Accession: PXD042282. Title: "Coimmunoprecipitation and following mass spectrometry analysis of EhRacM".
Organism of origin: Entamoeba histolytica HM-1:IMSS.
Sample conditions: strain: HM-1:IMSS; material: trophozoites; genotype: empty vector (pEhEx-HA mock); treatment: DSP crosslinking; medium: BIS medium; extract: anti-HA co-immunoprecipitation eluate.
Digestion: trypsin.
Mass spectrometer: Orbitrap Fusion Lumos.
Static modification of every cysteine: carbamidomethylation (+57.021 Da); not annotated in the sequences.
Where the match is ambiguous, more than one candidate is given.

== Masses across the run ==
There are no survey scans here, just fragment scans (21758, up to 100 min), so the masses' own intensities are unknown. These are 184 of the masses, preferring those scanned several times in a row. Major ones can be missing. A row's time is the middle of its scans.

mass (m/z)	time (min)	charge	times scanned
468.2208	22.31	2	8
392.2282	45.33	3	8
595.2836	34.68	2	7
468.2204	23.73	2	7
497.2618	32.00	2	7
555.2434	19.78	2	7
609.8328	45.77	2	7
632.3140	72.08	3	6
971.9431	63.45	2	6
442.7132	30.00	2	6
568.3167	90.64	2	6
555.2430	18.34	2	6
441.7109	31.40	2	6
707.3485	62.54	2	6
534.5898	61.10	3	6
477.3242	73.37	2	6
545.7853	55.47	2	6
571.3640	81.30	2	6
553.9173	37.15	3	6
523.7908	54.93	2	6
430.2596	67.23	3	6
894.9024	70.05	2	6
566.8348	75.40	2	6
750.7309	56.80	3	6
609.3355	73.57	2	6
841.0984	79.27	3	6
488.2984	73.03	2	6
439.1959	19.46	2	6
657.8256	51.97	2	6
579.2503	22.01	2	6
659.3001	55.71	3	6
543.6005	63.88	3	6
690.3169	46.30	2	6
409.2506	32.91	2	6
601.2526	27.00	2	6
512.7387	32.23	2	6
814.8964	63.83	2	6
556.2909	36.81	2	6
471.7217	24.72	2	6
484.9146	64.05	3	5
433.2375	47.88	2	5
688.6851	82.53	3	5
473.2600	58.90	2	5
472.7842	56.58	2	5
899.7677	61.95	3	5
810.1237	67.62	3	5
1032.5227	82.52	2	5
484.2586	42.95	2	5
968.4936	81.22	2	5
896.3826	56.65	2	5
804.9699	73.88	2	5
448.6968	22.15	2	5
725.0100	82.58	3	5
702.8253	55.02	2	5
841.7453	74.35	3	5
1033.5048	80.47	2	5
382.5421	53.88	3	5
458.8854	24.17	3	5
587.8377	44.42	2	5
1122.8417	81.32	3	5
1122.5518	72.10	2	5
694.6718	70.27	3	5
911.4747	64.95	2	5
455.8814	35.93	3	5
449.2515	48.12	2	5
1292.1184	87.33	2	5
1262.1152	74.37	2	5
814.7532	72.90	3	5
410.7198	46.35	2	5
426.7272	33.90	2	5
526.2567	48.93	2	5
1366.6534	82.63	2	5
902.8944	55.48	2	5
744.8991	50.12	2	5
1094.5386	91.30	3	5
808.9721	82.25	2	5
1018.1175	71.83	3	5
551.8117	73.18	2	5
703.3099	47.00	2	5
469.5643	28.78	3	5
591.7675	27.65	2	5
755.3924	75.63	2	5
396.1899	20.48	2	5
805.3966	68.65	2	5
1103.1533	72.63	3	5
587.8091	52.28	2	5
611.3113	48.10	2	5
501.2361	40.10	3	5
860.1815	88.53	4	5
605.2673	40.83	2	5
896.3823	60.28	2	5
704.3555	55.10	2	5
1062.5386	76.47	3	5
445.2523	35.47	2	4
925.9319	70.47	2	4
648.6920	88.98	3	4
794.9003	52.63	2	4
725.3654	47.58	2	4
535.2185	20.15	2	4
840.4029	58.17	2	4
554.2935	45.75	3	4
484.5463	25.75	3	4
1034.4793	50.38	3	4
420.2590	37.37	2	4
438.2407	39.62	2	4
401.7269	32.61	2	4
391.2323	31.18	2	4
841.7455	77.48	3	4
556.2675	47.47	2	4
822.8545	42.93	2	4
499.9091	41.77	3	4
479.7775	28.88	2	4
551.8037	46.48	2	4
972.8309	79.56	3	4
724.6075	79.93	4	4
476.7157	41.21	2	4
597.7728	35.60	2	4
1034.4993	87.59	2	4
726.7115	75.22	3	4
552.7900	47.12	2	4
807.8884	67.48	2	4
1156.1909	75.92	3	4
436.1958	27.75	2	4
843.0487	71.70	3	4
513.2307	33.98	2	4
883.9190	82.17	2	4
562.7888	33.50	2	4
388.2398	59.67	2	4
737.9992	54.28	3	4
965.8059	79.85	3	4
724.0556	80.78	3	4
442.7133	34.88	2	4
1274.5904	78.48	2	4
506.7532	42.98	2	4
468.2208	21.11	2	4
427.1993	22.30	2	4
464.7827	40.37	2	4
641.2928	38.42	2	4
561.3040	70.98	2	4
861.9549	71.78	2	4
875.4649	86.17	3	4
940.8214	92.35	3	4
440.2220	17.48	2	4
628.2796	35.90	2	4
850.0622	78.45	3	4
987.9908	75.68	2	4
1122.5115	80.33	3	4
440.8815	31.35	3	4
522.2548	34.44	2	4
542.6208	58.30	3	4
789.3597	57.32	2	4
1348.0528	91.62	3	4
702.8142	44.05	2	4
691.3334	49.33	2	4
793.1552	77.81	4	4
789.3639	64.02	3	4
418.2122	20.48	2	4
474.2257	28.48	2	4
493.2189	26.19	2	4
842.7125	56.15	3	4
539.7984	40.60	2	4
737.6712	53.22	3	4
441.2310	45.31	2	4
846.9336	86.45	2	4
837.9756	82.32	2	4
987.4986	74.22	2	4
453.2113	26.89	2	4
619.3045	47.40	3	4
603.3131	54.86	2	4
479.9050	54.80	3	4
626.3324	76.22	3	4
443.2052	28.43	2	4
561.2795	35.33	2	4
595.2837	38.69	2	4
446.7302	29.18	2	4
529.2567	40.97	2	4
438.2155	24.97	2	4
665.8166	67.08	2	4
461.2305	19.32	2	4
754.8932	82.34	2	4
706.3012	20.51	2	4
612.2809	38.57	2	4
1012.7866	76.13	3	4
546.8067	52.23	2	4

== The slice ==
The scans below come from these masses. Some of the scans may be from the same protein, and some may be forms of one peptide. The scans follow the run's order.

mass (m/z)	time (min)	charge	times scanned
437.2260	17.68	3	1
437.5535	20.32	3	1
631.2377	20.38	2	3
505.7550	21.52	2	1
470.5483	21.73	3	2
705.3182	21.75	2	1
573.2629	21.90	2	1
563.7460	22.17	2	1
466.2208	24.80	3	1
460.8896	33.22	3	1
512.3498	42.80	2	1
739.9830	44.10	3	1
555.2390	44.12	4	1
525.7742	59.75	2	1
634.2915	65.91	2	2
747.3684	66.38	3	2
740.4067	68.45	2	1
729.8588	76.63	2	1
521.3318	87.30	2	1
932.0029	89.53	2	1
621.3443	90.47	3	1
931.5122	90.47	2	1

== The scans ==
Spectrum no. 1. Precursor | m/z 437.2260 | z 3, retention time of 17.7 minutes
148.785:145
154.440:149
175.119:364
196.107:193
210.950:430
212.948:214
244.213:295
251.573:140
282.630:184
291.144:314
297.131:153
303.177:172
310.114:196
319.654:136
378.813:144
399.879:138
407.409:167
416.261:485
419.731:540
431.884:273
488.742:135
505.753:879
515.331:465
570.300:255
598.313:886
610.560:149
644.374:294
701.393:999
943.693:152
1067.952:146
Assigned peaks:
- y1 +R, 175.12
- y2 +Q, 303.18
- y3 +L, 416.26
- y4 +V, 515.33
- y5 +E, 644.37
- y6 +G, 701.39
- y7 2+ +H, 419.73
- y9 2+ +GD, 505.75
- y11 2+ +GK, 598.31
- internal GDH, 310.11
Rank 1: NGKGDHGEVLQR
Assignment confidence: 0.99
Lower-ranked matches: nothing close
Protein: Elongation factor 2 (EHI_166810, B1N306)

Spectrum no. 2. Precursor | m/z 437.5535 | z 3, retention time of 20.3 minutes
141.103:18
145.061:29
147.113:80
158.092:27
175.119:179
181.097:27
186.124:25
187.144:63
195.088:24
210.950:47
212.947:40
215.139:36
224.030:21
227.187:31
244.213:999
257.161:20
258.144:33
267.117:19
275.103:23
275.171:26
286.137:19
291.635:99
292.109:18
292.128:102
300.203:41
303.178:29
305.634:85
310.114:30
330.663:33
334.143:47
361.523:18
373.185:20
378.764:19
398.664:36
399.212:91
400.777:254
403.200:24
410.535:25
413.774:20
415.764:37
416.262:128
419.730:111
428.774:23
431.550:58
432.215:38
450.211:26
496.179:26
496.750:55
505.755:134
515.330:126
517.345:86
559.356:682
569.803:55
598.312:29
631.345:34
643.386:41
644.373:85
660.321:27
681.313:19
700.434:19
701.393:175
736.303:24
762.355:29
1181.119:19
Against scan 1, this peptide measures about 0.98 Da heavier. Shared peaks include scan 1's y2, y3, y4, y5, y6, y7 2+, y9 2+ and y11 2+.
Assigned peaks:
- y1 +R, 175.12
- y2 +Q, 303.18
- y3 +L, 416.26
- y4 +V, 515.33
- y5 +E, 644.37
- y6 +G, 701.39
- y7 2+ +H, 419.73
- y9 2+ +GD, 505.76
- y10 2+ +K, 569.80
- y11 2+ +G, 598.31
- y11 3+, 399.21
- b6 2+, 305.63
- b7 2+ +G, 334.14
- b8 2+ +E, 398.66
- y1-NH3, 158.09
- y9-H2O 2+, 496.75
- a2, 145.06
- prec-H2O 3+, 431.55
- internal GDH, 310.11
Rank 1: N[Deamidated]GKGDHGEVLQR
Assignment confidence: 0.99
Lower-ranked matches: nothing close
Protein: Elongation factor 2 (EHI_166810, B1N306)

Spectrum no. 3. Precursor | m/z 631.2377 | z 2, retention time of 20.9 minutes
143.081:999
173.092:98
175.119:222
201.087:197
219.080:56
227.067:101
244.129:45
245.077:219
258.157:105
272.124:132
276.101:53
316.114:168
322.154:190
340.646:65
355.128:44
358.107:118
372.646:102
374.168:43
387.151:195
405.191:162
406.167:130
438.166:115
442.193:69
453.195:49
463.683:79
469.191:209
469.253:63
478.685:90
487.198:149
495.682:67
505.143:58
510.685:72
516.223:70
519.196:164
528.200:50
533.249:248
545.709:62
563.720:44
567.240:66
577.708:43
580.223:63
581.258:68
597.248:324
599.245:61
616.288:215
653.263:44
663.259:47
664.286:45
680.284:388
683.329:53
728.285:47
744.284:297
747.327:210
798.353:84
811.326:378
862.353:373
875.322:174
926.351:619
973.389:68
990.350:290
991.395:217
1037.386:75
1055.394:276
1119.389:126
Assigned peaks: no ion series assigned
Rank 1: unassigned

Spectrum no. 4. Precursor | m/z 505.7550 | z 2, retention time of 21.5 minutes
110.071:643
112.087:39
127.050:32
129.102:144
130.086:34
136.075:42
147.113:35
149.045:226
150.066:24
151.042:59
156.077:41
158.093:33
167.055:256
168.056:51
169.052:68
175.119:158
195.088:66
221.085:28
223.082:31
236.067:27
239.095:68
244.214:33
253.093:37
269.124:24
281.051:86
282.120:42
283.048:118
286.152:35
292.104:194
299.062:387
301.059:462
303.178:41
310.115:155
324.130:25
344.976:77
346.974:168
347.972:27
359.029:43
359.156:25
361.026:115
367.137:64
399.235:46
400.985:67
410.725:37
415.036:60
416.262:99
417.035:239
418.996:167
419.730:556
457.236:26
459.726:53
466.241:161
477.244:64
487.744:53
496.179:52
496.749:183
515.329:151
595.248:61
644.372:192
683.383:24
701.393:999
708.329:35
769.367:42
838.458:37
Against scan 1, the neutral mass is about 299.16 Da lighter. Recurring here: that scan's y1, y2, y3, y4, y5, y6 and y7 2+.
Assigned peaks:
- y1 +R, 175.12
- y2 +Q, 303.18
- y3 +L, 416.26
- y4 +V, 515.33
- y5 +E, 644.37
- y6 +G, 701.39
- y7 +H, 838.46
- y7 2+, 419.73
- y8 2+ +D, 477.24
- b3 +GDH, 310.12
- b4 +G, 367.14
- b5 +E, 496.18
- b6 +V, 595.25
- b7 +L, 708.33
- y1-NH3, 158.09
- y2-NH3, 286.15
- y3-NH3, 399.24
- y6-H2O, 683.38
- y7-H2O 2+, 410.73
- b3-H2O, 292.10
- a3, 282.12
- prec-H2O 2+, 496.75
- internal HG, 195.09
- internal DH, 253.09
- internal HGE, 324.13
- imm H, 110.07
- imm R-NH3, 112.09
Rank 1: GDHGEVLQR
Assignment confidence: 0.99
Lower-ranked matches: nothing close
Protein: Elongation factor 2 (EHI_166810, B1N306)

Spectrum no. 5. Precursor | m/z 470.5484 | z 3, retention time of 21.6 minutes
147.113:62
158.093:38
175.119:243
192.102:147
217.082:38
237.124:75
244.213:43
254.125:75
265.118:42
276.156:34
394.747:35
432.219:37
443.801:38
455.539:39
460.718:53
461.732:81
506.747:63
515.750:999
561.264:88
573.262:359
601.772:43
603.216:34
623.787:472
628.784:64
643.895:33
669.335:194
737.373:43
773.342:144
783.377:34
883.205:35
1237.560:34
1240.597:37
Assigned peaks:
- y1 +R, 175.12
- y3 +QE, 432.22
- y4 +E, 561.26
- y6 +PD, 773.34
- y8 2+ +TR, 515.75
- y9 2+ +D, 573.26
- y10 2+ +T, 623.79
- b2 +YT, 265.12
- y1-NH3, 158.09
- y8-H2O 2+, 506.75
- a2, 237.12
- internal TD, 217.08
Rank 1: YTDTRPDEQER
Assignment confidence: 0.99
Lower-ranked matches: nothing close
Protein: Elongation factor 2 (EHI_166810, B1N306)

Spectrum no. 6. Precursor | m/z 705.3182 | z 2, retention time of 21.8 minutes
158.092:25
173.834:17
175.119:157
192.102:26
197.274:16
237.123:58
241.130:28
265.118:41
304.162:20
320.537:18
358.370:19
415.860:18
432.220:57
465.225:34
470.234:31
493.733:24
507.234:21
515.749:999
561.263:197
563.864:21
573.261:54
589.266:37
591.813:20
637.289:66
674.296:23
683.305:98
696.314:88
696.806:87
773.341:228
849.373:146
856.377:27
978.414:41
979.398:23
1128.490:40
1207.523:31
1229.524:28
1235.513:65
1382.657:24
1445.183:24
The same neutral mass as scan 5, in a different charge state and at about the same time. Shared peaks include scan 5's b2, y1, y3, y4, y6, y8 2+ and y9 2+.
Assigned peaks:
- y1 +R, 175.12
- y2 +E, 304.16
- y3 +Q, 432.22
- y4 +E, 561.26
- y6 +PD, 773.34
- y7 2+ +R, 465.23
- y8 2+ +T, 515.75
- y9 2+ +D, 573.26
- b2 +YT, 265.12
- b5 +DTR, 637.29
- b7 +PD, 849.37
- b8 +E, 978.41
- b10 +QE, 1235.51
- y1-NH3, 158.09
- y8-NH3 2+, 507.23
- y9-NH3, 1128.49
- a2, 237.12
- a10, 1207.52
- prec-H2O 2+, 696.31
- prec-NH3 2+, 696.81
- internal DTRP, 470.23
Rank 1: YTDTRPDEQER
Assignment confidence: 0.99
Lower-ranked matches: nothing close
Protein: Elongation factor 2 (EHI_166810, B1N306)

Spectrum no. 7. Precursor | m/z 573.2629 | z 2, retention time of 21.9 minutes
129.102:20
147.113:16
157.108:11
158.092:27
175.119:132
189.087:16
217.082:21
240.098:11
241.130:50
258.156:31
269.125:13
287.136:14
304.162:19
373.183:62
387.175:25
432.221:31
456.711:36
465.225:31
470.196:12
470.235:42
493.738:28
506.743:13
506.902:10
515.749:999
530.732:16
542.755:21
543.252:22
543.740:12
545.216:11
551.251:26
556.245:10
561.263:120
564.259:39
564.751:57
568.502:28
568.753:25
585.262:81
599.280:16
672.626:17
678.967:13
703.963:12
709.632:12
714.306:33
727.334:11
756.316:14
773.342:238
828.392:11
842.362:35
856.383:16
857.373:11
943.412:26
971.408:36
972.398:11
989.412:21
Against scan 6, this peptide measures about 264.11 Da lighter. The peaks in common include that scan's y1, y2, y3, y4, y6, y7 2+ and y8 2+. Shifted by that mass: that scan's b5 to 373.18 (b3 here), b7 to 585.26 (b5 here), b8 to 714.31 (b6 here), b10 to 971.41 (b8 here).
Assigned peaks:
- y1 +R, 175.12
- y2 +E, 304.16
- y3 +Q, 432.22
- y4 +E, 561.26
- y6 +PD, 773.34
- y6 2+, 387.18
- y7 2+ +R, 465.23
- y8 2+ +T, 515.75
- b2 +DT, 217.08
- b3 +R, 373.18
- b4 +P, 470.24
- b5 +D, 585.26
- b6 +E, 714.31
- b7 +Q, 842.36
- b8 +E, 971.41
- y1-H2O, 157.11
- y1-NH3, 158.09
- y2-NH3, 287.14
- y4-H2O, 543.25
- y6-NH3, 756.32
- y7-NH3 2+, 456.71
- y8-H2O 2+, 506.74
- a2, 189.09
- a8, 943.41
- prec-H2O 2+, 564.26
- prec-NH3 2+, 564.75
- internal TR, 258.16
Rank 1: DTRPDEQER
Assignment confidence: 0.99
Lower-ranked matches: nothing close
Protein: Elongation factor 2 (EHI_166810, B1N306)

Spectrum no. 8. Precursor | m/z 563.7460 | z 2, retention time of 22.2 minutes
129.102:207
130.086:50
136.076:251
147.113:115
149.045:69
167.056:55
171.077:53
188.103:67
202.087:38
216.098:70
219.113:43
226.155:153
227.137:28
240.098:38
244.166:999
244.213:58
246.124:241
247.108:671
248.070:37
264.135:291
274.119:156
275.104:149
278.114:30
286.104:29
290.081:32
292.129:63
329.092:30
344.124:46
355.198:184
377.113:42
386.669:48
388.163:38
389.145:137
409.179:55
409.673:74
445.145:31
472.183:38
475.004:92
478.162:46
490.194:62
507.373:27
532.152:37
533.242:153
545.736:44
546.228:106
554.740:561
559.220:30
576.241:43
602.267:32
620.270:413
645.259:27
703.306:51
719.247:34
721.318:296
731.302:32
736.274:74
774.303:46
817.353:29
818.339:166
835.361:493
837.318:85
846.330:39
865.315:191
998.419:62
Assigned peaks:
- y1 +K, 147.11
- y2 +P, 244.17
- y4 +CE, 533.24
- y5 +S, 620.27
- y6 +T, 721.32
- y7 +N, 835.36
- y8 +Y, 998.42
- b2 +QY, 292.13
- y1-H2O, 129.10
- y1-NH3, 130.09
- y2-H2O, 226.16
- y2-NH3, 227.14
- y3-H2O, 355.20
- y6-H2O, 703.31
- y7-H2O, 817.35
- y7-NH3, 818.34
- y7-H2O 2+, 409.18
- y7-NH3 2+, 409.67
- b2-H2O, 274.12
- b2-NH3, 275.10
- b3-H2O, 388.16
- b3-NH3, 389.15
- b4-NH3, 490.19
- b5-H2O, 576.24
- b6-H2O, 736.27
- b7-H2O, 865.32
- a2, 264.14
- prec-H2O 2+, 554.74
- internal NT-CO, 188.10
- internal NT, 216.10
- internal SC, 248.07
- internal YN, 278.11
- internal CE, 290.08
- internal SCE, 377.11
- internal TSCE, 478.16
- imm Y, 136.08
Rank 1: QYNTSCEPK
Assignment confidence: 0.99
Lower-ranked matches: nothing close
Protein: Galactose-specific adhesin 170kD subunit (EHI_077500, C4M8N3)

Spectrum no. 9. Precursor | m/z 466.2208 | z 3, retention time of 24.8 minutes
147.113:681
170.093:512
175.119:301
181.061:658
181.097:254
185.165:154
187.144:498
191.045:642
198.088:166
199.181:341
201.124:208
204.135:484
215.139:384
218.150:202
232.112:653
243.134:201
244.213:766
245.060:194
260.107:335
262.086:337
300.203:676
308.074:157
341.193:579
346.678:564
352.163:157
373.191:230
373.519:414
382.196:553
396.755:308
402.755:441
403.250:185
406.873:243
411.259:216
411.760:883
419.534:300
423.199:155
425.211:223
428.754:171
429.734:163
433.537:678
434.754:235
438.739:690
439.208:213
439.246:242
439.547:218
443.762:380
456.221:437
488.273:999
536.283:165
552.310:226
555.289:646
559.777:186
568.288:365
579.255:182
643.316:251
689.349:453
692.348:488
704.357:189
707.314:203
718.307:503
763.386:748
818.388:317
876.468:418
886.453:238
Assigned peaks:
- y1 +K, 147.11
- y2 +G, 204.14
- y3 +H, 341.19
- y4 +D, 456.22
- y5 +V, 555.29
- y6 +H, 692.35
- y6 2+, 346.68
- y7 +A, 763.39
- y7 2+, 382.20
- y8 +I, 876.47
- y8 2+, 438.74
- y9 2+ +V, 488.27
- y10 2+ +C, 568.29
- b2 +NM[Oxidation], 262.09
- y7-H2O 2+, 373.19
- y8-H2O 2+, 429.73
- y10-NH3 2+, 559.78
- b2-CH4SO, 198.09
- b2-NH3, 245.06
- internal HVD, 352.16
- internal AHVD, 423.20
Rank 1: NM[Oxidation]CVIAHVDHGK
Assignment confidence: 0.99
Lower-ranked matches: nothing close
Protein: Elongation factor 2 (EHI_166810, B1N306)

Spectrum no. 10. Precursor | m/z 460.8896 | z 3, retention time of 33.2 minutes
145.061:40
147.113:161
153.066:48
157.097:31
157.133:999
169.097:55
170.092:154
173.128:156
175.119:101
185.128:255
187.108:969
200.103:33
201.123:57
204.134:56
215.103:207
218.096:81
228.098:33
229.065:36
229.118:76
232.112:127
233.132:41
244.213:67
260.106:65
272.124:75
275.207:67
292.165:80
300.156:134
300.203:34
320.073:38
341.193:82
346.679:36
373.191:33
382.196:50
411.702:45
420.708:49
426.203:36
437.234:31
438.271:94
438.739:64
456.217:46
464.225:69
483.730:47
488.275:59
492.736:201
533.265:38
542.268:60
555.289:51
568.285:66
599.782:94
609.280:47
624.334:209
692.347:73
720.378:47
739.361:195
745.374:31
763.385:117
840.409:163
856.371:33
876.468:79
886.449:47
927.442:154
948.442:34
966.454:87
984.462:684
Compared with scan 9, the neutral mass is about 15.99 Da lighter. Shared peaks include scan 9's y6, y6 2+, y7, y7 2+, y8, y8 2+, y9 2+ and y10 2+.
Assigned peaks:
- y1 +K, 147.11
- y2 +G, 204.13
- y3 +H, 341.19
- y4 +D, 456.22
- y5 +V, 555.29
- y6 +H, 692.35
- y6 2+, 346.68
- y7 +A, 763.39
- y7 2+, 382.20
- y8 +I, 876.47
- y8 2+, 438.74
- y9 2+ +V, 488.28
- y10 2+ +C, 568.29
- y2-NH3, 187.11
- y7-H2O, 745.37
- y7-H2O 2+, 373.19
- b2-NH3, 229.07
- a2, 218.10
Rank 1: NMCVIAHVDHGK
Assignment confidence: 0.99
Lower-ranked matches: nothing close
Protein: Elongation factor 2 (EHI_166810, B1N306)

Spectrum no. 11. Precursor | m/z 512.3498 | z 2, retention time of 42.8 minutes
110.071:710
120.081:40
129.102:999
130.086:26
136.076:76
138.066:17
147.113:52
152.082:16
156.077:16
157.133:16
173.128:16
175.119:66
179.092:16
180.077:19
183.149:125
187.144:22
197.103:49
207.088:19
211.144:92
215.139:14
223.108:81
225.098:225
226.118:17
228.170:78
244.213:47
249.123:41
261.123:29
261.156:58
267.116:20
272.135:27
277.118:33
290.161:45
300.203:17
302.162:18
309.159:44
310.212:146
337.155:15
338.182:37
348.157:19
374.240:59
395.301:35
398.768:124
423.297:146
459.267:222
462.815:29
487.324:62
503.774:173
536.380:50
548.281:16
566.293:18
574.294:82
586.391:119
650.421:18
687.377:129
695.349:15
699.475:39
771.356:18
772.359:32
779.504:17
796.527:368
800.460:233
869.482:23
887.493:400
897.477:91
Assigned peaks:
- y1 +K, 147.11
- y2 +N, 261.16
- y3 +I, 374.24
- y4 +I, 487.32
- y5 +V, 586.39
- y6 +I, 699.48
- y7 +P, 796.53
- y7 2+, 398.77
- y8 2+ +K, 462.82
- b2 +VK, 228.17
- y1-H2O, 129.10
- y1-NH3, 130.09
- y7-NH3, 779.50
- b2-NH3, 211.14
Rank 1: VKPIVIINK
Assignment confidence: 0.99
Lower-ranked matches: nothing close
Protein: Elongation factor 2 (EHI_166810, B1N306)
Further peaks fit a co-eluting peptide: HSLIDGINR (2+, m/z 512.78): y1 175.12, b2 225.10, b3 338.18, y4 459.27, b5 566.29, y5 574.29, y6 687.38, y7 800.46, y8 887.49

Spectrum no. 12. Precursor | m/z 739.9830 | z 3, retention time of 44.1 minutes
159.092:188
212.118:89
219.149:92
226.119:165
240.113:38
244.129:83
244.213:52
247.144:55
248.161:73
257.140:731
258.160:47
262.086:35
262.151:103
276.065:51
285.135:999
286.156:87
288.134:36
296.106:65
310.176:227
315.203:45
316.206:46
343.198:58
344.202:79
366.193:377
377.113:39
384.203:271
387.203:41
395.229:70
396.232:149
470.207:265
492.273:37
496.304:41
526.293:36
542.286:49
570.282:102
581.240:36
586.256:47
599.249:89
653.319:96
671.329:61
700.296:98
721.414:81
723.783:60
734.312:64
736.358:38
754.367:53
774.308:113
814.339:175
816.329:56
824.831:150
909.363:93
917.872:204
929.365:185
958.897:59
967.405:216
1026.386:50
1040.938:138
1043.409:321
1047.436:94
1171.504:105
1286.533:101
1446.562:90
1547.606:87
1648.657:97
Assigned peaks:
- y2 +YK, 310.18
- y3 +C, 470.21
- y4 +E, 599.25
- y5 +T, 700.30
- y6 +N, 814.34
- y7 +D, 929.37
- y8 +N, 1043.41
- y9 +K, 1171.50
- y9 2+, 586.26
- y10 +D, 1286.53
- y11 +C, 1446.56
- y11 2+, 723.78
- y12 +T, 1547.61
- y12 2+, 774.31
- y13 +T, 1648.66
- y13 2+, 824.83
- y14 2+ +W, 917.87
- y15 2+ +V, 967.41
- y16 2+ +F, 1040.94
- b2 +HF, 285.14
- b3 +V, 384.20
- b4 +W, 570.28
- b5 +T, 671.33
- b8 +TCD, 1047.44
- y4-H2O, 581.24
- y8-NH3, 1026.39
- y14-NH3 2+, 909.36
- y15-NH3 2+, 958.90
- b3-H2O, 366.19
- b5-H2O, 653.32
- b6-H2O, 754.37
- a2, 257.14
- a4, 542.29
- prec-NH3 3+, 734.31
- internal FV-CO, 219.15
- internal DK, 244.13
- internal FV, 247.14
- internal VW-CO, 258.16
- internal TC, 262.09
- internal CD, 276.07
- internal VW, 286.16
- internal WT, 288.13
- internal TCD, 377.11
- internal VWT, 387.20
- imm W, 159.09
Rank 1: HFVWTTCDKNDNTECYK
Assignment confidence: 0.99
Lower-ranked matches: nothing close
Protein: Galactose-specific adhesin 170kD subunit (EHI_077500, C4M8N3)

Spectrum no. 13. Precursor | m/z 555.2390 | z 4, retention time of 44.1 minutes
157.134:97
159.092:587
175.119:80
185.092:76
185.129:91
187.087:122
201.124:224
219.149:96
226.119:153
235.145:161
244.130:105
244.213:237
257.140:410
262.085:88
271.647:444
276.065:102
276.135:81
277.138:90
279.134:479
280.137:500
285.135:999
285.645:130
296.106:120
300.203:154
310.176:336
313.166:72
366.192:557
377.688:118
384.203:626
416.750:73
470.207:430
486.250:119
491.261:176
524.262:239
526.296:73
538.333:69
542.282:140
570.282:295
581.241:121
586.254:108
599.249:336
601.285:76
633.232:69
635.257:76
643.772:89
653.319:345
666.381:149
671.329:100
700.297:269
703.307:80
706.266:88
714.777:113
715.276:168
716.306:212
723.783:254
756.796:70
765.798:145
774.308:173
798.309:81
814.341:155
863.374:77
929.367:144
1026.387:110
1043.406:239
The same neutral mass as scan 12, at another charge and at about the same time. Shared peaks include scan 12's y4, y5, y6, y7, y8, y9 2+, y11 2+ and y12 2+.
Assigned peaks:
- y2 +YK, 310.18
- y3 +C, 470.21
- y4 +E, 599.25
- y5 +T, 700.30
- y6 +N, 814.34
- y7 +D, 929.37
- y8 +N, 1043.41
- y9 2+ +K, 586.25
- y10 2+ +D, 643.77
- y11 2+ +C, 723.78
- y12 2+ +T, 774.31
- b2 +HF, 285.14
- b3 +V, 384.20
- b4 +W, 570.28
- b4 2+, 285.65
- b5 +T, 671.33
- y4-H2O, 581.24
- y8-NH3, 1026.39
- y10-NH3 2+, 635.26
- y11-H2O 2+, 714.78
- y11-NH3 2+, 715.28
- y12-NH3 2+, 765.80
- b3-H2O, 366.19
- b5-H2O, 653.32
- b6-H2O 2+, 377.69
- a2, 257.14
- internal DK, 244.13
- internal TC, 262.09
- internal CD, 276.07
- imm W, 159.09
Rank 1: HFVWTTCDKNDNTECYK
Assignment confidence: 0.99
Lower-ranked matches: nothing close
Protein: Galactose-specific adhesin 170kD subunit (EHI_077500, C4M8N3)

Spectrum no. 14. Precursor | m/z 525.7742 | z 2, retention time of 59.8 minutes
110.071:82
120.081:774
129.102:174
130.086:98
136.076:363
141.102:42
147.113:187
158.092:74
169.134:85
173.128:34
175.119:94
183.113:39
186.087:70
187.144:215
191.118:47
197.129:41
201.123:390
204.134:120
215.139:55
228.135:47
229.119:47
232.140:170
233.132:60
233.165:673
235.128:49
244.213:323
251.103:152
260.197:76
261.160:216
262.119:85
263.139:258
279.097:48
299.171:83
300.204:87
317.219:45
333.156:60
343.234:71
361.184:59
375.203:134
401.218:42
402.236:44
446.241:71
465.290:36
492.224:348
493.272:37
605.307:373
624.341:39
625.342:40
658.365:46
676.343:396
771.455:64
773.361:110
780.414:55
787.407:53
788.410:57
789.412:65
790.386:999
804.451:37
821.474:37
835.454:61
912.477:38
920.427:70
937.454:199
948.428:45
Assigned peaks:
- y1 +R, 175.12
- y2 +G, 232.14
- y3 +E, 361.18
- y4 +M, 492.22
- y5 +I, 605.31
- y6 +A, 676.34
- y7 +N, 790.39
- y8 +F, 937.45
- b2 +LF, 261.16
- b3 +N, 375.20
- b4 +A, 446.24
- y1-NH3, 158.09
- y7-NH3, 773.36
- y8-NH3, 920.43
- a2, 233.17
- internal NA, 186.09
- internal FN, 262.12
- internal NAI, 299.17
- internal FNA, 333.16
- imm F, 120.08
Rank 1: LFNAIMEGR
Assignment confidence: 0.99
Lower-ranked matches: nothing close
Protein: Elongation factor 2 (EHI_166810, B1N306)

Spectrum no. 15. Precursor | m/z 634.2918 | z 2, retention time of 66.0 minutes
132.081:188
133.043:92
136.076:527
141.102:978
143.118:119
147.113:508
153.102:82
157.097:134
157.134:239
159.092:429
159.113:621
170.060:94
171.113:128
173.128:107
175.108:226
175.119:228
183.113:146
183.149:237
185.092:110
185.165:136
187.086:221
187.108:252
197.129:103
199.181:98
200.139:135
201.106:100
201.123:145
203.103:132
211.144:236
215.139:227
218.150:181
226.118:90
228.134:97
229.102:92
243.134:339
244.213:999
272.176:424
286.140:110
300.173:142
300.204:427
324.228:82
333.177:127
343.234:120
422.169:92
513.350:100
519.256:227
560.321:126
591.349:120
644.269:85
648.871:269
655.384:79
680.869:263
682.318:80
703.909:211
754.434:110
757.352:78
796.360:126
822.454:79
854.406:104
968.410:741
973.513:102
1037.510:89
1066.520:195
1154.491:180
Assigned peaks:
- y1 +K, 147.11
- y2 +A, 218.15
- y3 +D, 333.18
- y4 +W, 519.26
- y5 +Y, 682.32
- y6 +N, 796.36
- y8 +GD, 968.41
- y9 +W, 1154.49
- b2 +LW, 300.17
- y2-H2O, 200.14
- y2-NH3, 201.12
- a2, 272.18
- imm Y, 136.08
- imm W, 159.09
Rank 1: LWGDNYWDAK
Assignment confidence: 0.99
Lower-ranked matches: nothing close
Protein: Elongation factor 2 (EHI_166810, B1N306)

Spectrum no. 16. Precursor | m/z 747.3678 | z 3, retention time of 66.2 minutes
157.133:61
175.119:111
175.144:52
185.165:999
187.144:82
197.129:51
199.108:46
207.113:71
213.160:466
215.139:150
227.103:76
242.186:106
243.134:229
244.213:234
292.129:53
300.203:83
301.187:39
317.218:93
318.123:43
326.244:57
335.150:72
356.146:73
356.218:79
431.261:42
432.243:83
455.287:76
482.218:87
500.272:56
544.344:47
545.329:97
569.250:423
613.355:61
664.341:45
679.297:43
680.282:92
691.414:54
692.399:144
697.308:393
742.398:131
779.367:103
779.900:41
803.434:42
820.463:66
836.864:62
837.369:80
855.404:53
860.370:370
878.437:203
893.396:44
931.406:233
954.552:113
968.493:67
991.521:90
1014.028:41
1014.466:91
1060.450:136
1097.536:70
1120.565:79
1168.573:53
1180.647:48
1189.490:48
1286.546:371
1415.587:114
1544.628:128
Assigned peaks:
- y1 +R, 175.12
- y2 +C, 335.15
- y3 +F, 482.22
- y4 +S, 569.25
- y5 +Q, 697.31
- y6 +Y, 860.37
- y7 +A, 931.41
- y8 +E, 1060.45
- y9 +E, 1189.49
- y10 +P, 1286.55
- y11 +E, 1415.59
- y12 +E, 1544.63
- y13 2+ +K, 836.86
- y16 2+ +LEL, 1014.47
- b2 +VI, 213.16
- b3 +L, 326.24
- b4 +E, 455.29
- b8, 954.55
- b10 +PE, 1180.65
- y2-NH3, 318.12
- y5-H2O, 679.30
- y5-NH3, 680.28
- a2, 185.17
- internal EP-CO, 199.11
- internal LE-CO, 215.14
- internal EP, 227.10
- internal LK, 242.19
- internal LE, 243.13
- internal YQ, 292.13
- internal EEP, 356.15
- internal ILE, 356.22
- internal ELKE, 500.27
- y13 2+ isotope, 837.37
Rank 1: VILELKEEPEEAYQSFCR
Assignment confidence: 0.99
Lower-ranked matches: nothing close
Protein: Elongation factor 2 (EHI_166810, B1N306)

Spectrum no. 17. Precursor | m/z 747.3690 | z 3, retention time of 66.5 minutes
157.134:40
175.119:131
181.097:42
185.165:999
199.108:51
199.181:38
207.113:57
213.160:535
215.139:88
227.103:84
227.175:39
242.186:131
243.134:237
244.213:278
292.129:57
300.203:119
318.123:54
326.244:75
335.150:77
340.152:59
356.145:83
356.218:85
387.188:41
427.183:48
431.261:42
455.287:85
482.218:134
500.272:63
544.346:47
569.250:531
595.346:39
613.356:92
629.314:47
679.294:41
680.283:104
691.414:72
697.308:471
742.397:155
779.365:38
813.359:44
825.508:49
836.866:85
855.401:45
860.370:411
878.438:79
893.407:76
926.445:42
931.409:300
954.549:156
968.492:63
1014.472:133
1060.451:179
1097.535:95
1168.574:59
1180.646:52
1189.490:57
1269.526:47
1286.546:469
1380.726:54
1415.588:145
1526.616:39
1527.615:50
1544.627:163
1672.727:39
Same precursor as scan 16 and at about the same time. The peaks in common include that scan's y7, y8, y9, y10, y11, y12, y13 2+ and y16 2+.
Assigned peaks:
- y1 +R, 175.12
- y2 +C, 335.15
- y3 +F, 482.22
- y4 +S, 569.25
- y5 +Q, 697.31
- y6 +Y, 860.37
- y7 +A, 931.41
- y8 +E, 1060.45
- y9 +E, 1189.49
- y10 +P, 1286.55
- y11 +E, 1415.59
- y12 +E, 1544.63
- y13 +K, 1672.73
- y13 2+, 836.87
- y14 2+ +L, 893.41
- y16 2+ +LE, 1014.47
- b2 +VI, 213.16
- b3 +L, 326.24
- b4 +E, 455.29
- b7 +LKE, 825.51
- b8 +E, 954.55
- b10 +PE, 1180.65
- b12 +EA, 1380.73
- y2-NH3, 318.12
- y5-H2O, 679.29
- y5-NH3, 680.28
- y5-H2O 2+, 340.15
- y10-NH3, 1269.53
- y12-H2O, 1526.62
- y12-NH3, 1527.62
- a2, 185.17
- internal EP-CO, 199.11
- internal IL-CO, 199.18
- internal LE-CO, 215.14
- internal EP, 227.10
- internal IL, 227.18
- internal LK, 242.19
- internal LE, 243.13
- internal YQ, 292.13
- internal EEP, 356.15
- internal ILE, 356.22
- internal KEE, 387.19
- internal PEEA, 427.18
- internal ELKE, 500.27
Rank 1: VILELKEEPEEAYQSFCR
Assignment confidence: 0.99
Lower-ranked matches: nothing close
Protein: Elongation factor 2 (EHI_166810, B1N306)

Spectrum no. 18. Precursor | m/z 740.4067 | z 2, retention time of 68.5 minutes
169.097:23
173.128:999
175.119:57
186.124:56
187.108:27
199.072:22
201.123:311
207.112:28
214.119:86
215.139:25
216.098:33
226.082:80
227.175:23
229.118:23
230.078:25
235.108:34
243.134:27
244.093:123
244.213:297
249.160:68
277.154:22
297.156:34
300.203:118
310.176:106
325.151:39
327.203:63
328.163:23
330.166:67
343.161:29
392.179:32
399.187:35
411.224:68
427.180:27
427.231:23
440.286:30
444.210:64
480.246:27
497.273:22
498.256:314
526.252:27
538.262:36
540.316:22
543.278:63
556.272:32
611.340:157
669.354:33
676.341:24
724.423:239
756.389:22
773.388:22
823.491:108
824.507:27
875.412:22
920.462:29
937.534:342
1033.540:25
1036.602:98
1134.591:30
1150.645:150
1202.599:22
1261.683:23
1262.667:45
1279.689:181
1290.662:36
Assigned peaks:
- y2 +YK, 310.18
- y3 +T, 411.22
- y4 +S, 498.26
- y5 +I, 611.34
- y6 +L, 724.42
- y7 +V, 823.49
- y8 +N, 937.53
- y9 +V, 1036.60
- y10 +N, 1150.65
- y11 +E, 1279.69
- b2 +SI, 201.12
- b3 +E, 330.17
- b4 +N, 444.21
- b5 +V, 543.28
- b7 +NV, 756.39
- y4-H2O, 480.25
- y11-H2O, 1261.68
- y11-NH3, 1262.67
- b4-NH3, 427.18
- b5-NH3, 526.25
- a2, 173.13
- internal NV-CO, 186.12
- internal NV, 214.12
- internal IE-CO, 215.14
- internal EN-CO, 216.10
- internal EN-H2O, 226.08
- internal LI, 227.18
- internal IE, 243.13
- internal EN, 244.09
- internal ENV-H2O, 325.15
- internal NVL, 327.20
- internal NVN, 328.16
- internal ENV, 343.16
- internal NVNV, 427.23
- internal NVLI, 440.29
Rank 1: SIENVNVLISTYK
Assignment confidence: 0.99
Lower-ranked matches: nothing close
Protein: Elongation factor 2 (EHI_166810, B1N306)
Further peaks fit a co-eluting peptide: DNYM[Oxidation]IGLQHTIFGEGNLQR (3+, m/z 741.36): y1 175.12, b2 230.08, y7 773.39, y8 920.46, y9 1033.54, y10 1134.59

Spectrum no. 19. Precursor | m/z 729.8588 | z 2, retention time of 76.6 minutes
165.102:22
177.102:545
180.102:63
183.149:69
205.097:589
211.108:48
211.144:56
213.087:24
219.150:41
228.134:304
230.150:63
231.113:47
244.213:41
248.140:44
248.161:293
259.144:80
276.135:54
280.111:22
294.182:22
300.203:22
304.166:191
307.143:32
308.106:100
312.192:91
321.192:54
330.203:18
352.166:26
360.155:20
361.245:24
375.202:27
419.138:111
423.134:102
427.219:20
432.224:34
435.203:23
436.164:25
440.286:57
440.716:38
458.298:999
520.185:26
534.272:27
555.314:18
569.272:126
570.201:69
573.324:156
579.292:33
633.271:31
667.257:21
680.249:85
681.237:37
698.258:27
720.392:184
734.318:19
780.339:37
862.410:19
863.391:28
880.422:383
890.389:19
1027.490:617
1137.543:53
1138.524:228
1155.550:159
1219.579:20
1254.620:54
Assigned peaks:
- y2 +TK, 248.16
- y3 +I, 361.25
- y4 +P, 458.30
- y5 +D, 573.32
- y6 +F, 720.39
- y7 +C, 880.42
- y7 2+, 440.72
- y8 +F, 1027.49
- y9 +Q, 1155.55
- y10 +V, 1254.62
- b2 +GF, 205.10
- b3 +V, 304.17
- b4 +Q, 432.22
- b5 +F, 579.29
- y2-H2O, 230.15
- y4-H2O, 440.29
- y5-H2O, 555.31
- y7-H2O, 862.41
- y7-NH3, 863.39
- y9-H2O, 1137.54
- y9-NH3, 1138.52
- y9-H2O 2+, 569.27
- a2, 177.10
- internal PI-CO, 183.15
- internal PI, 211.14
- internal DP, 213.09
- internal VQ, 228.13
- internal QF-CO, 248.14
- internal QF, 276.14
- internal FC-CO, 280.11
- internal PIT-H2O, 294.18
- internal FC, 308.11
- internal PIT, 312.19
- internal FDP, 360.16
- internal FVQ, 375.20
- internal CFD, 423.13
- internal DPIT, 427.22
- internal QFC, 436.16
- internal CFDP, 520.19
- internal FCFD, 570.20
Rank 1: GFVQFCFDPITK
Assignment confidence: 0.99
Lower-ranked matches: nothing close
Protein: Elongation factor 2 (EHI_166810, B1N306)

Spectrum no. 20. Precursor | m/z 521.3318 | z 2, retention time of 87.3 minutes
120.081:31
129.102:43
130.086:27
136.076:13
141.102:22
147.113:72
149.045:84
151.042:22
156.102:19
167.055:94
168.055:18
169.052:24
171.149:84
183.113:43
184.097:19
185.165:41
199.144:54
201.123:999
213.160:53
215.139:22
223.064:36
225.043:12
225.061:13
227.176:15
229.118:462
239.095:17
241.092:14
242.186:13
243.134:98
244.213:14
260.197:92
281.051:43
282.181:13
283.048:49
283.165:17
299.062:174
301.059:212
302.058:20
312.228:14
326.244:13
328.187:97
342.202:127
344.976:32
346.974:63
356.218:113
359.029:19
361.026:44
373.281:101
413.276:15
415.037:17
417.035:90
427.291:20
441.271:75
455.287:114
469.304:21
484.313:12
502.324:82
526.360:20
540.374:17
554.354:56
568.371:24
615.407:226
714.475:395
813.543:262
Assigned peaks:
- y1 +K, 147.11
- y2 +L, 260.20
- y3 +L, 373.28
- y4 +E, 502.32
- y5 +L, 615.41
- y6 +V, 714.48
- y7 +V, 813.54
- b2 +DL, 229.12
- b3 +V, 328.19
- y1-H2O, 129.10
- y1-NH3, 130.09
- y2-H2O, 242.19
- y4-H2O, 484.31
- a2, 201.12
- internal VV-CO, 171.15
- internal LV-CO, 185.17
- internal VV, 199.14
- internal LV, 213.16
- internal LE-CO, 215.14
- internal LL, 227.18
- internal LE, 243.13
- internal LVV, 312.23
- internal VLE, 342.20
- internal LEL, 356.22
- internal VVLE, 441.27
- internal VLEL, 455.29
- internal LELL, 469.30
Rank 1: DLVVLELLK
Assignment confidence: 0.99
Lower-ranked matches: nothing close
Protein: ATP-dependent RNA helicase (EHI_052790, C4M3R8)

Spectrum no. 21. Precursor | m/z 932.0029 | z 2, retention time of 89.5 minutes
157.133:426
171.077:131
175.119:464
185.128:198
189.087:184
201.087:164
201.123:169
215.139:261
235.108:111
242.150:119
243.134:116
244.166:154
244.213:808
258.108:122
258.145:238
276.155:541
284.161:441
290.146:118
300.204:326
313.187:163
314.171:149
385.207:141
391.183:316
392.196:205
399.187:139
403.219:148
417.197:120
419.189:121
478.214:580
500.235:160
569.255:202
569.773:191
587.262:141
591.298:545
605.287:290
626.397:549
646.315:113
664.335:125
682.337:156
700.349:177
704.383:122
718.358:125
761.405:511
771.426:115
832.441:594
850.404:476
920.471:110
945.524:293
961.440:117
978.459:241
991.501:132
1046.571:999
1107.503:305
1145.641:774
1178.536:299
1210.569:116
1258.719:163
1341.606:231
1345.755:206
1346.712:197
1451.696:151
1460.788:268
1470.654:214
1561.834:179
Assigned peaks:
- y2 +EK, 276.16
- y3 +N[Deamidated], 391.18
- y4 +S, 478.21
- y5 +I, 591.30
- y6 +I, 704.38
- y7 +G, 761.41
- y8 +A, 832.44
- y9 +L, 945.52
- y10 +T, 1046.57
- y11 +V, 1145.64
- y12 +L, 1258.72
- y13 +S, 1345.76
- y14 +D, 1460.79
- y15 +T, 1561.83
- b2 +ST, 189.09
- b4 +LT, 403.22
- b7 +DSL, 718.36
- y2-H2O, 258.15
- b2-H2O, 171.08
- b3-H2O, 284.16
- b4-H2O, 385.21
- b5-H2O, 500.24
- b6-H2O, 587.26
- b7-H2O, 700.35
- internal LA-CO, 157.13
- internal LA, 185.13
- internal SL, 201.12
- internal TL, 215.14
- internal LAG, 242.15
- internal LTDS, 417.20
Rank 1: STLTDSLVTLAGIISN[Deamidated]EK
Assignment confidence: 0.99
Lower-ranked matches: nothing close
Protein: Elongation factor 2 (EHI_166810, B1N306)

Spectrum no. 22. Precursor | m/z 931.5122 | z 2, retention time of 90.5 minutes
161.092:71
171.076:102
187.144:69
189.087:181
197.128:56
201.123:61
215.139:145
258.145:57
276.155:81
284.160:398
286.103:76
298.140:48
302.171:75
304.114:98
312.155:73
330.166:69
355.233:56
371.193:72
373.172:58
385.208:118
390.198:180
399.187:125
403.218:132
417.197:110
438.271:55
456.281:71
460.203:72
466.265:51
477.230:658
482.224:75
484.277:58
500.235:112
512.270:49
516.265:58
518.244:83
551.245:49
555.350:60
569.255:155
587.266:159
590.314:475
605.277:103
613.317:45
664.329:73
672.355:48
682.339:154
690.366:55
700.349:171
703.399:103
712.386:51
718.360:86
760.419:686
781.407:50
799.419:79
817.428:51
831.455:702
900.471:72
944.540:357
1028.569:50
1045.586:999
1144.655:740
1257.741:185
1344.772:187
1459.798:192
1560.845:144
Compared with scan 21, this peptide measures about 0.98 Da lighter. Recurring here: that scan's b2, b4, b7 and y2. Moved by the same mass: that scan's y3 to 390.20, y4 to 477.23, y5 to 590.31, y6 to 703.40, y7 to 760.42.
Assigned peaks:
- y2 +EK, 276.16
- y3 +N, 390.20
- y4 +S, 477.23
- y5 +I, 590.31
- y6 +I, 703.40
- y7 +G, 760.42
- y8 +A, 831.46
- y9 +L, 944.54
- y10 +T, 1045.59
- y11 +V, 1144.66
- y12 +L, 1257.74
- y13 +S, 1344.77
- y14 +D, 1459.80
- y15 +T, 1560.85
- b2 +ST, 189.09
- b3 +L, 302.17
- b4 +T, 403.22
- b5 +D, 518.24
- b6 +S, 605.28
- b7 +L, 718.36
- b8 +V, 817.43
- y2-H2O, 258.15
- y3-NH3, 373.17
- y4-NH3, 460.20
- y10-NH3, 1028.57
- b2-H2O, 171.08
- b3-H2O, 284.16
- b4-H2O, 385.21
- b5-H2O, 500.24
- b6-H2O, 587.27
- b7-H2O, 700.35
- b8-H2O, 799.42
- b9-H2O, 900.47
- a2, 161.09
- a7, 690.37
- internal TL-CO, 187.14
- internal TL-H2O, 197.13
- internal SL, 201.12
- internal TL, 215.14
- internal TDS-H2O, 286.10
- internal TDS, 304.11
- internal LTD-H2O, 312.16
- internal LTD, 330.17
- internal LAGI, 355.23
- internal LTDS, 417.20
Rank 1: STLTDSLVTLAGIISNEK
Assignment confidence: 0.99
Lower-ranked matches: nothing close
Protein: Elongation factor 2 (EHI_166810, B1N306)

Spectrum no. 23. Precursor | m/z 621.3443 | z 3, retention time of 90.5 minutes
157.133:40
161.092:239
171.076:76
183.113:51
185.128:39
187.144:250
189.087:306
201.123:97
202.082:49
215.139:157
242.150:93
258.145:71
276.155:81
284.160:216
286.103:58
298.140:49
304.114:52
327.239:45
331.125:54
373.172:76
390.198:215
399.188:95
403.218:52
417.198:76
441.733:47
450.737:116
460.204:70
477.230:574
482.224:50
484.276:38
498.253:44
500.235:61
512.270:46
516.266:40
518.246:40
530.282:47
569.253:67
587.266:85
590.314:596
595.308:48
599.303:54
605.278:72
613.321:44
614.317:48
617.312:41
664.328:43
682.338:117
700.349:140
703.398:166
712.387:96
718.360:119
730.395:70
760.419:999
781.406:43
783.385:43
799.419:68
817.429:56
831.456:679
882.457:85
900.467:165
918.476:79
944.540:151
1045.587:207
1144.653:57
Same neutral mass as scan 22, at another charge and at about the same time. Recurring here: that scan's y4, y5, y6, y7, y8, y9, y10 and y11.
Assigned peaks:
- y2 +EK, 276.16
- y3 +N, 390.20
- y4 +S, 477.23
- y5 +I, 590.31
- y6 +I, 703.40
- y7 +G, 760.42
- y8 +A, 831.46
- y9 +L, 944.54
- y10 +T, 1045.59
- y11 +V, 1144.65
- y14 2+ +DSL, 730.40
- b2 +ST, 189.09
- b4 +LT, 403.22
- b5 +D, 518.25
- b6 +S, 605.28
- b7 +L, 718.36
- b8 +V, 817.43
- b9 +T, 918.48
- y2-H2O, 258.15
- y3-NH3, 373.17
- y4-NH3, 460.20
- b2-H2O, 171.08
- b3-H2O, 284.16
- b5-H2O, 500.24
- b6-H2O, 587.27
- b7-H2O, 700.35
- b8-H2O, 799.42
- b9-H2O, 900.47
- a2, 161.09
- internal LA-CO, 157.13
- internal SL-H2O, 183.11
- internal LA, 185.13
- internal TL-CO, 187.14
- internal SL, 201.12
- internal SN, 202.08
- internal TL, 215.14
- internal LAG, 242.15
- internal TDS-H2O, 286.10
- internal TDS, 304.11
- internal SNE, 331.13
- internal LTDS, 417.20
Rank 1: STLTDSLVTLAGIISNEK
Assignment confidence: 0.99
Lower-ranked matches: nothing close
Protein: Elongation factor 2 (EHI_166810, B1N306)

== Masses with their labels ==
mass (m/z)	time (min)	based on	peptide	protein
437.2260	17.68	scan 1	NGKGDHGEVLQR	Elongation factor 2 (B1N306)
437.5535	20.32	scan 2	N[Deamidated]GKGDHGEVLQR	Elongation factor 2 (B1N306)
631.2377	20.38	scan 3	unassigned	-
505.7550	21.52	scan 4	GDHGEVLQR	Elongation factor 2 (B1N306)
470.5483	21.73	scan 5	YTDTRPDEQER	Elongation factor 2 (B1N306)
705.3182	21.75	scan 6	YTDTRPDEQER	Elongation factor 2 (B1N306)
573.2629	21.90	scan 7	DTRPDEQER	Elongation factor 2 (B1N306)
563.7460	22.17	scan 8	QYNTSCEPK	Galactose-specific adhesin 170kD subunit (C4M8N3)
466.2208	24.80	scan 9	NM[Oxidation]CVIAHVDHGK	Elongation factor 2 (B1N306)
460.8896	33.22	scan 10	NMCVIAHVDHGK	Elongation factor 2 (B1N306)
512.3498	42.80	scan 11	VKPIVIINK	Elongation factor 2 (B1N306)
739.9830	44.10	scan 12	HFVWTTCDKNDNTECYK	Galactose-specific adhesin 170kD subunit (C4M8N3)
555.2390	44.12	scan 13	HFVWTTCDKNDNTECYK	Galactose-specific adhesin 170kD subunit (C4M8N3)
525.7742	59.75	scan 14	LFNAIMEGR	Elongation factor 2 (B1N306)
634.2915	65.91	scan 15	LWGDNYWDAK	Elongation factor 2 (B1N306)
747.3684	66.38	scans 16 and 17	VILELKEEPEEAYQSFCR	Elongation factor 2 (B1N306)
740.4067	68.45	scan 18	SIENVNVLISTYK	Elongation factor 2 (B1N306)
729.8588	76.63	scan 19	GFVQFCFDPITK	Elongation factor 2 (B1N306)
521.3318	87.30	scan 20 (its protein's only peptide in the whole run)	DLVVLELLK	ATP-dependent RNA helicase (C4M3R8) (rests on one peptide)
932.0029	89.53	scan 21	STLTDSLVTLAGIISN[Deamidated]EK	Elongation factor 2 (B1N306)
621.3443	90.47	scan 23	STLTDSLVTLAGIISNEK	Elongation factor 2 (B1N306)
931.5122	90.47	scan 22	STLTDSLVTLAGIISNEK	Elongation factor 2 (B1N306)

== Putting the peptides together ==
- Scans 1, 2, 4, 5, 6, 7, 9, 10, 11, 14, 15, 16, 17, 18, 19, 21, 22 and 23: 12 peptides of Elongation factor 2 (EHI_166810, B1N306). These scans cover residues 21-50, 56-66, 149-157, 161-191, 242-251 and 258-290 of its 874 residues.
- Scans 8, 12 and 13: 2 peptides of Galactose-specific adhesin 170kD subunit (EHI_077500, C4M8N3). These scans cover residues 63-79 and 465-473 of its 1291 residues.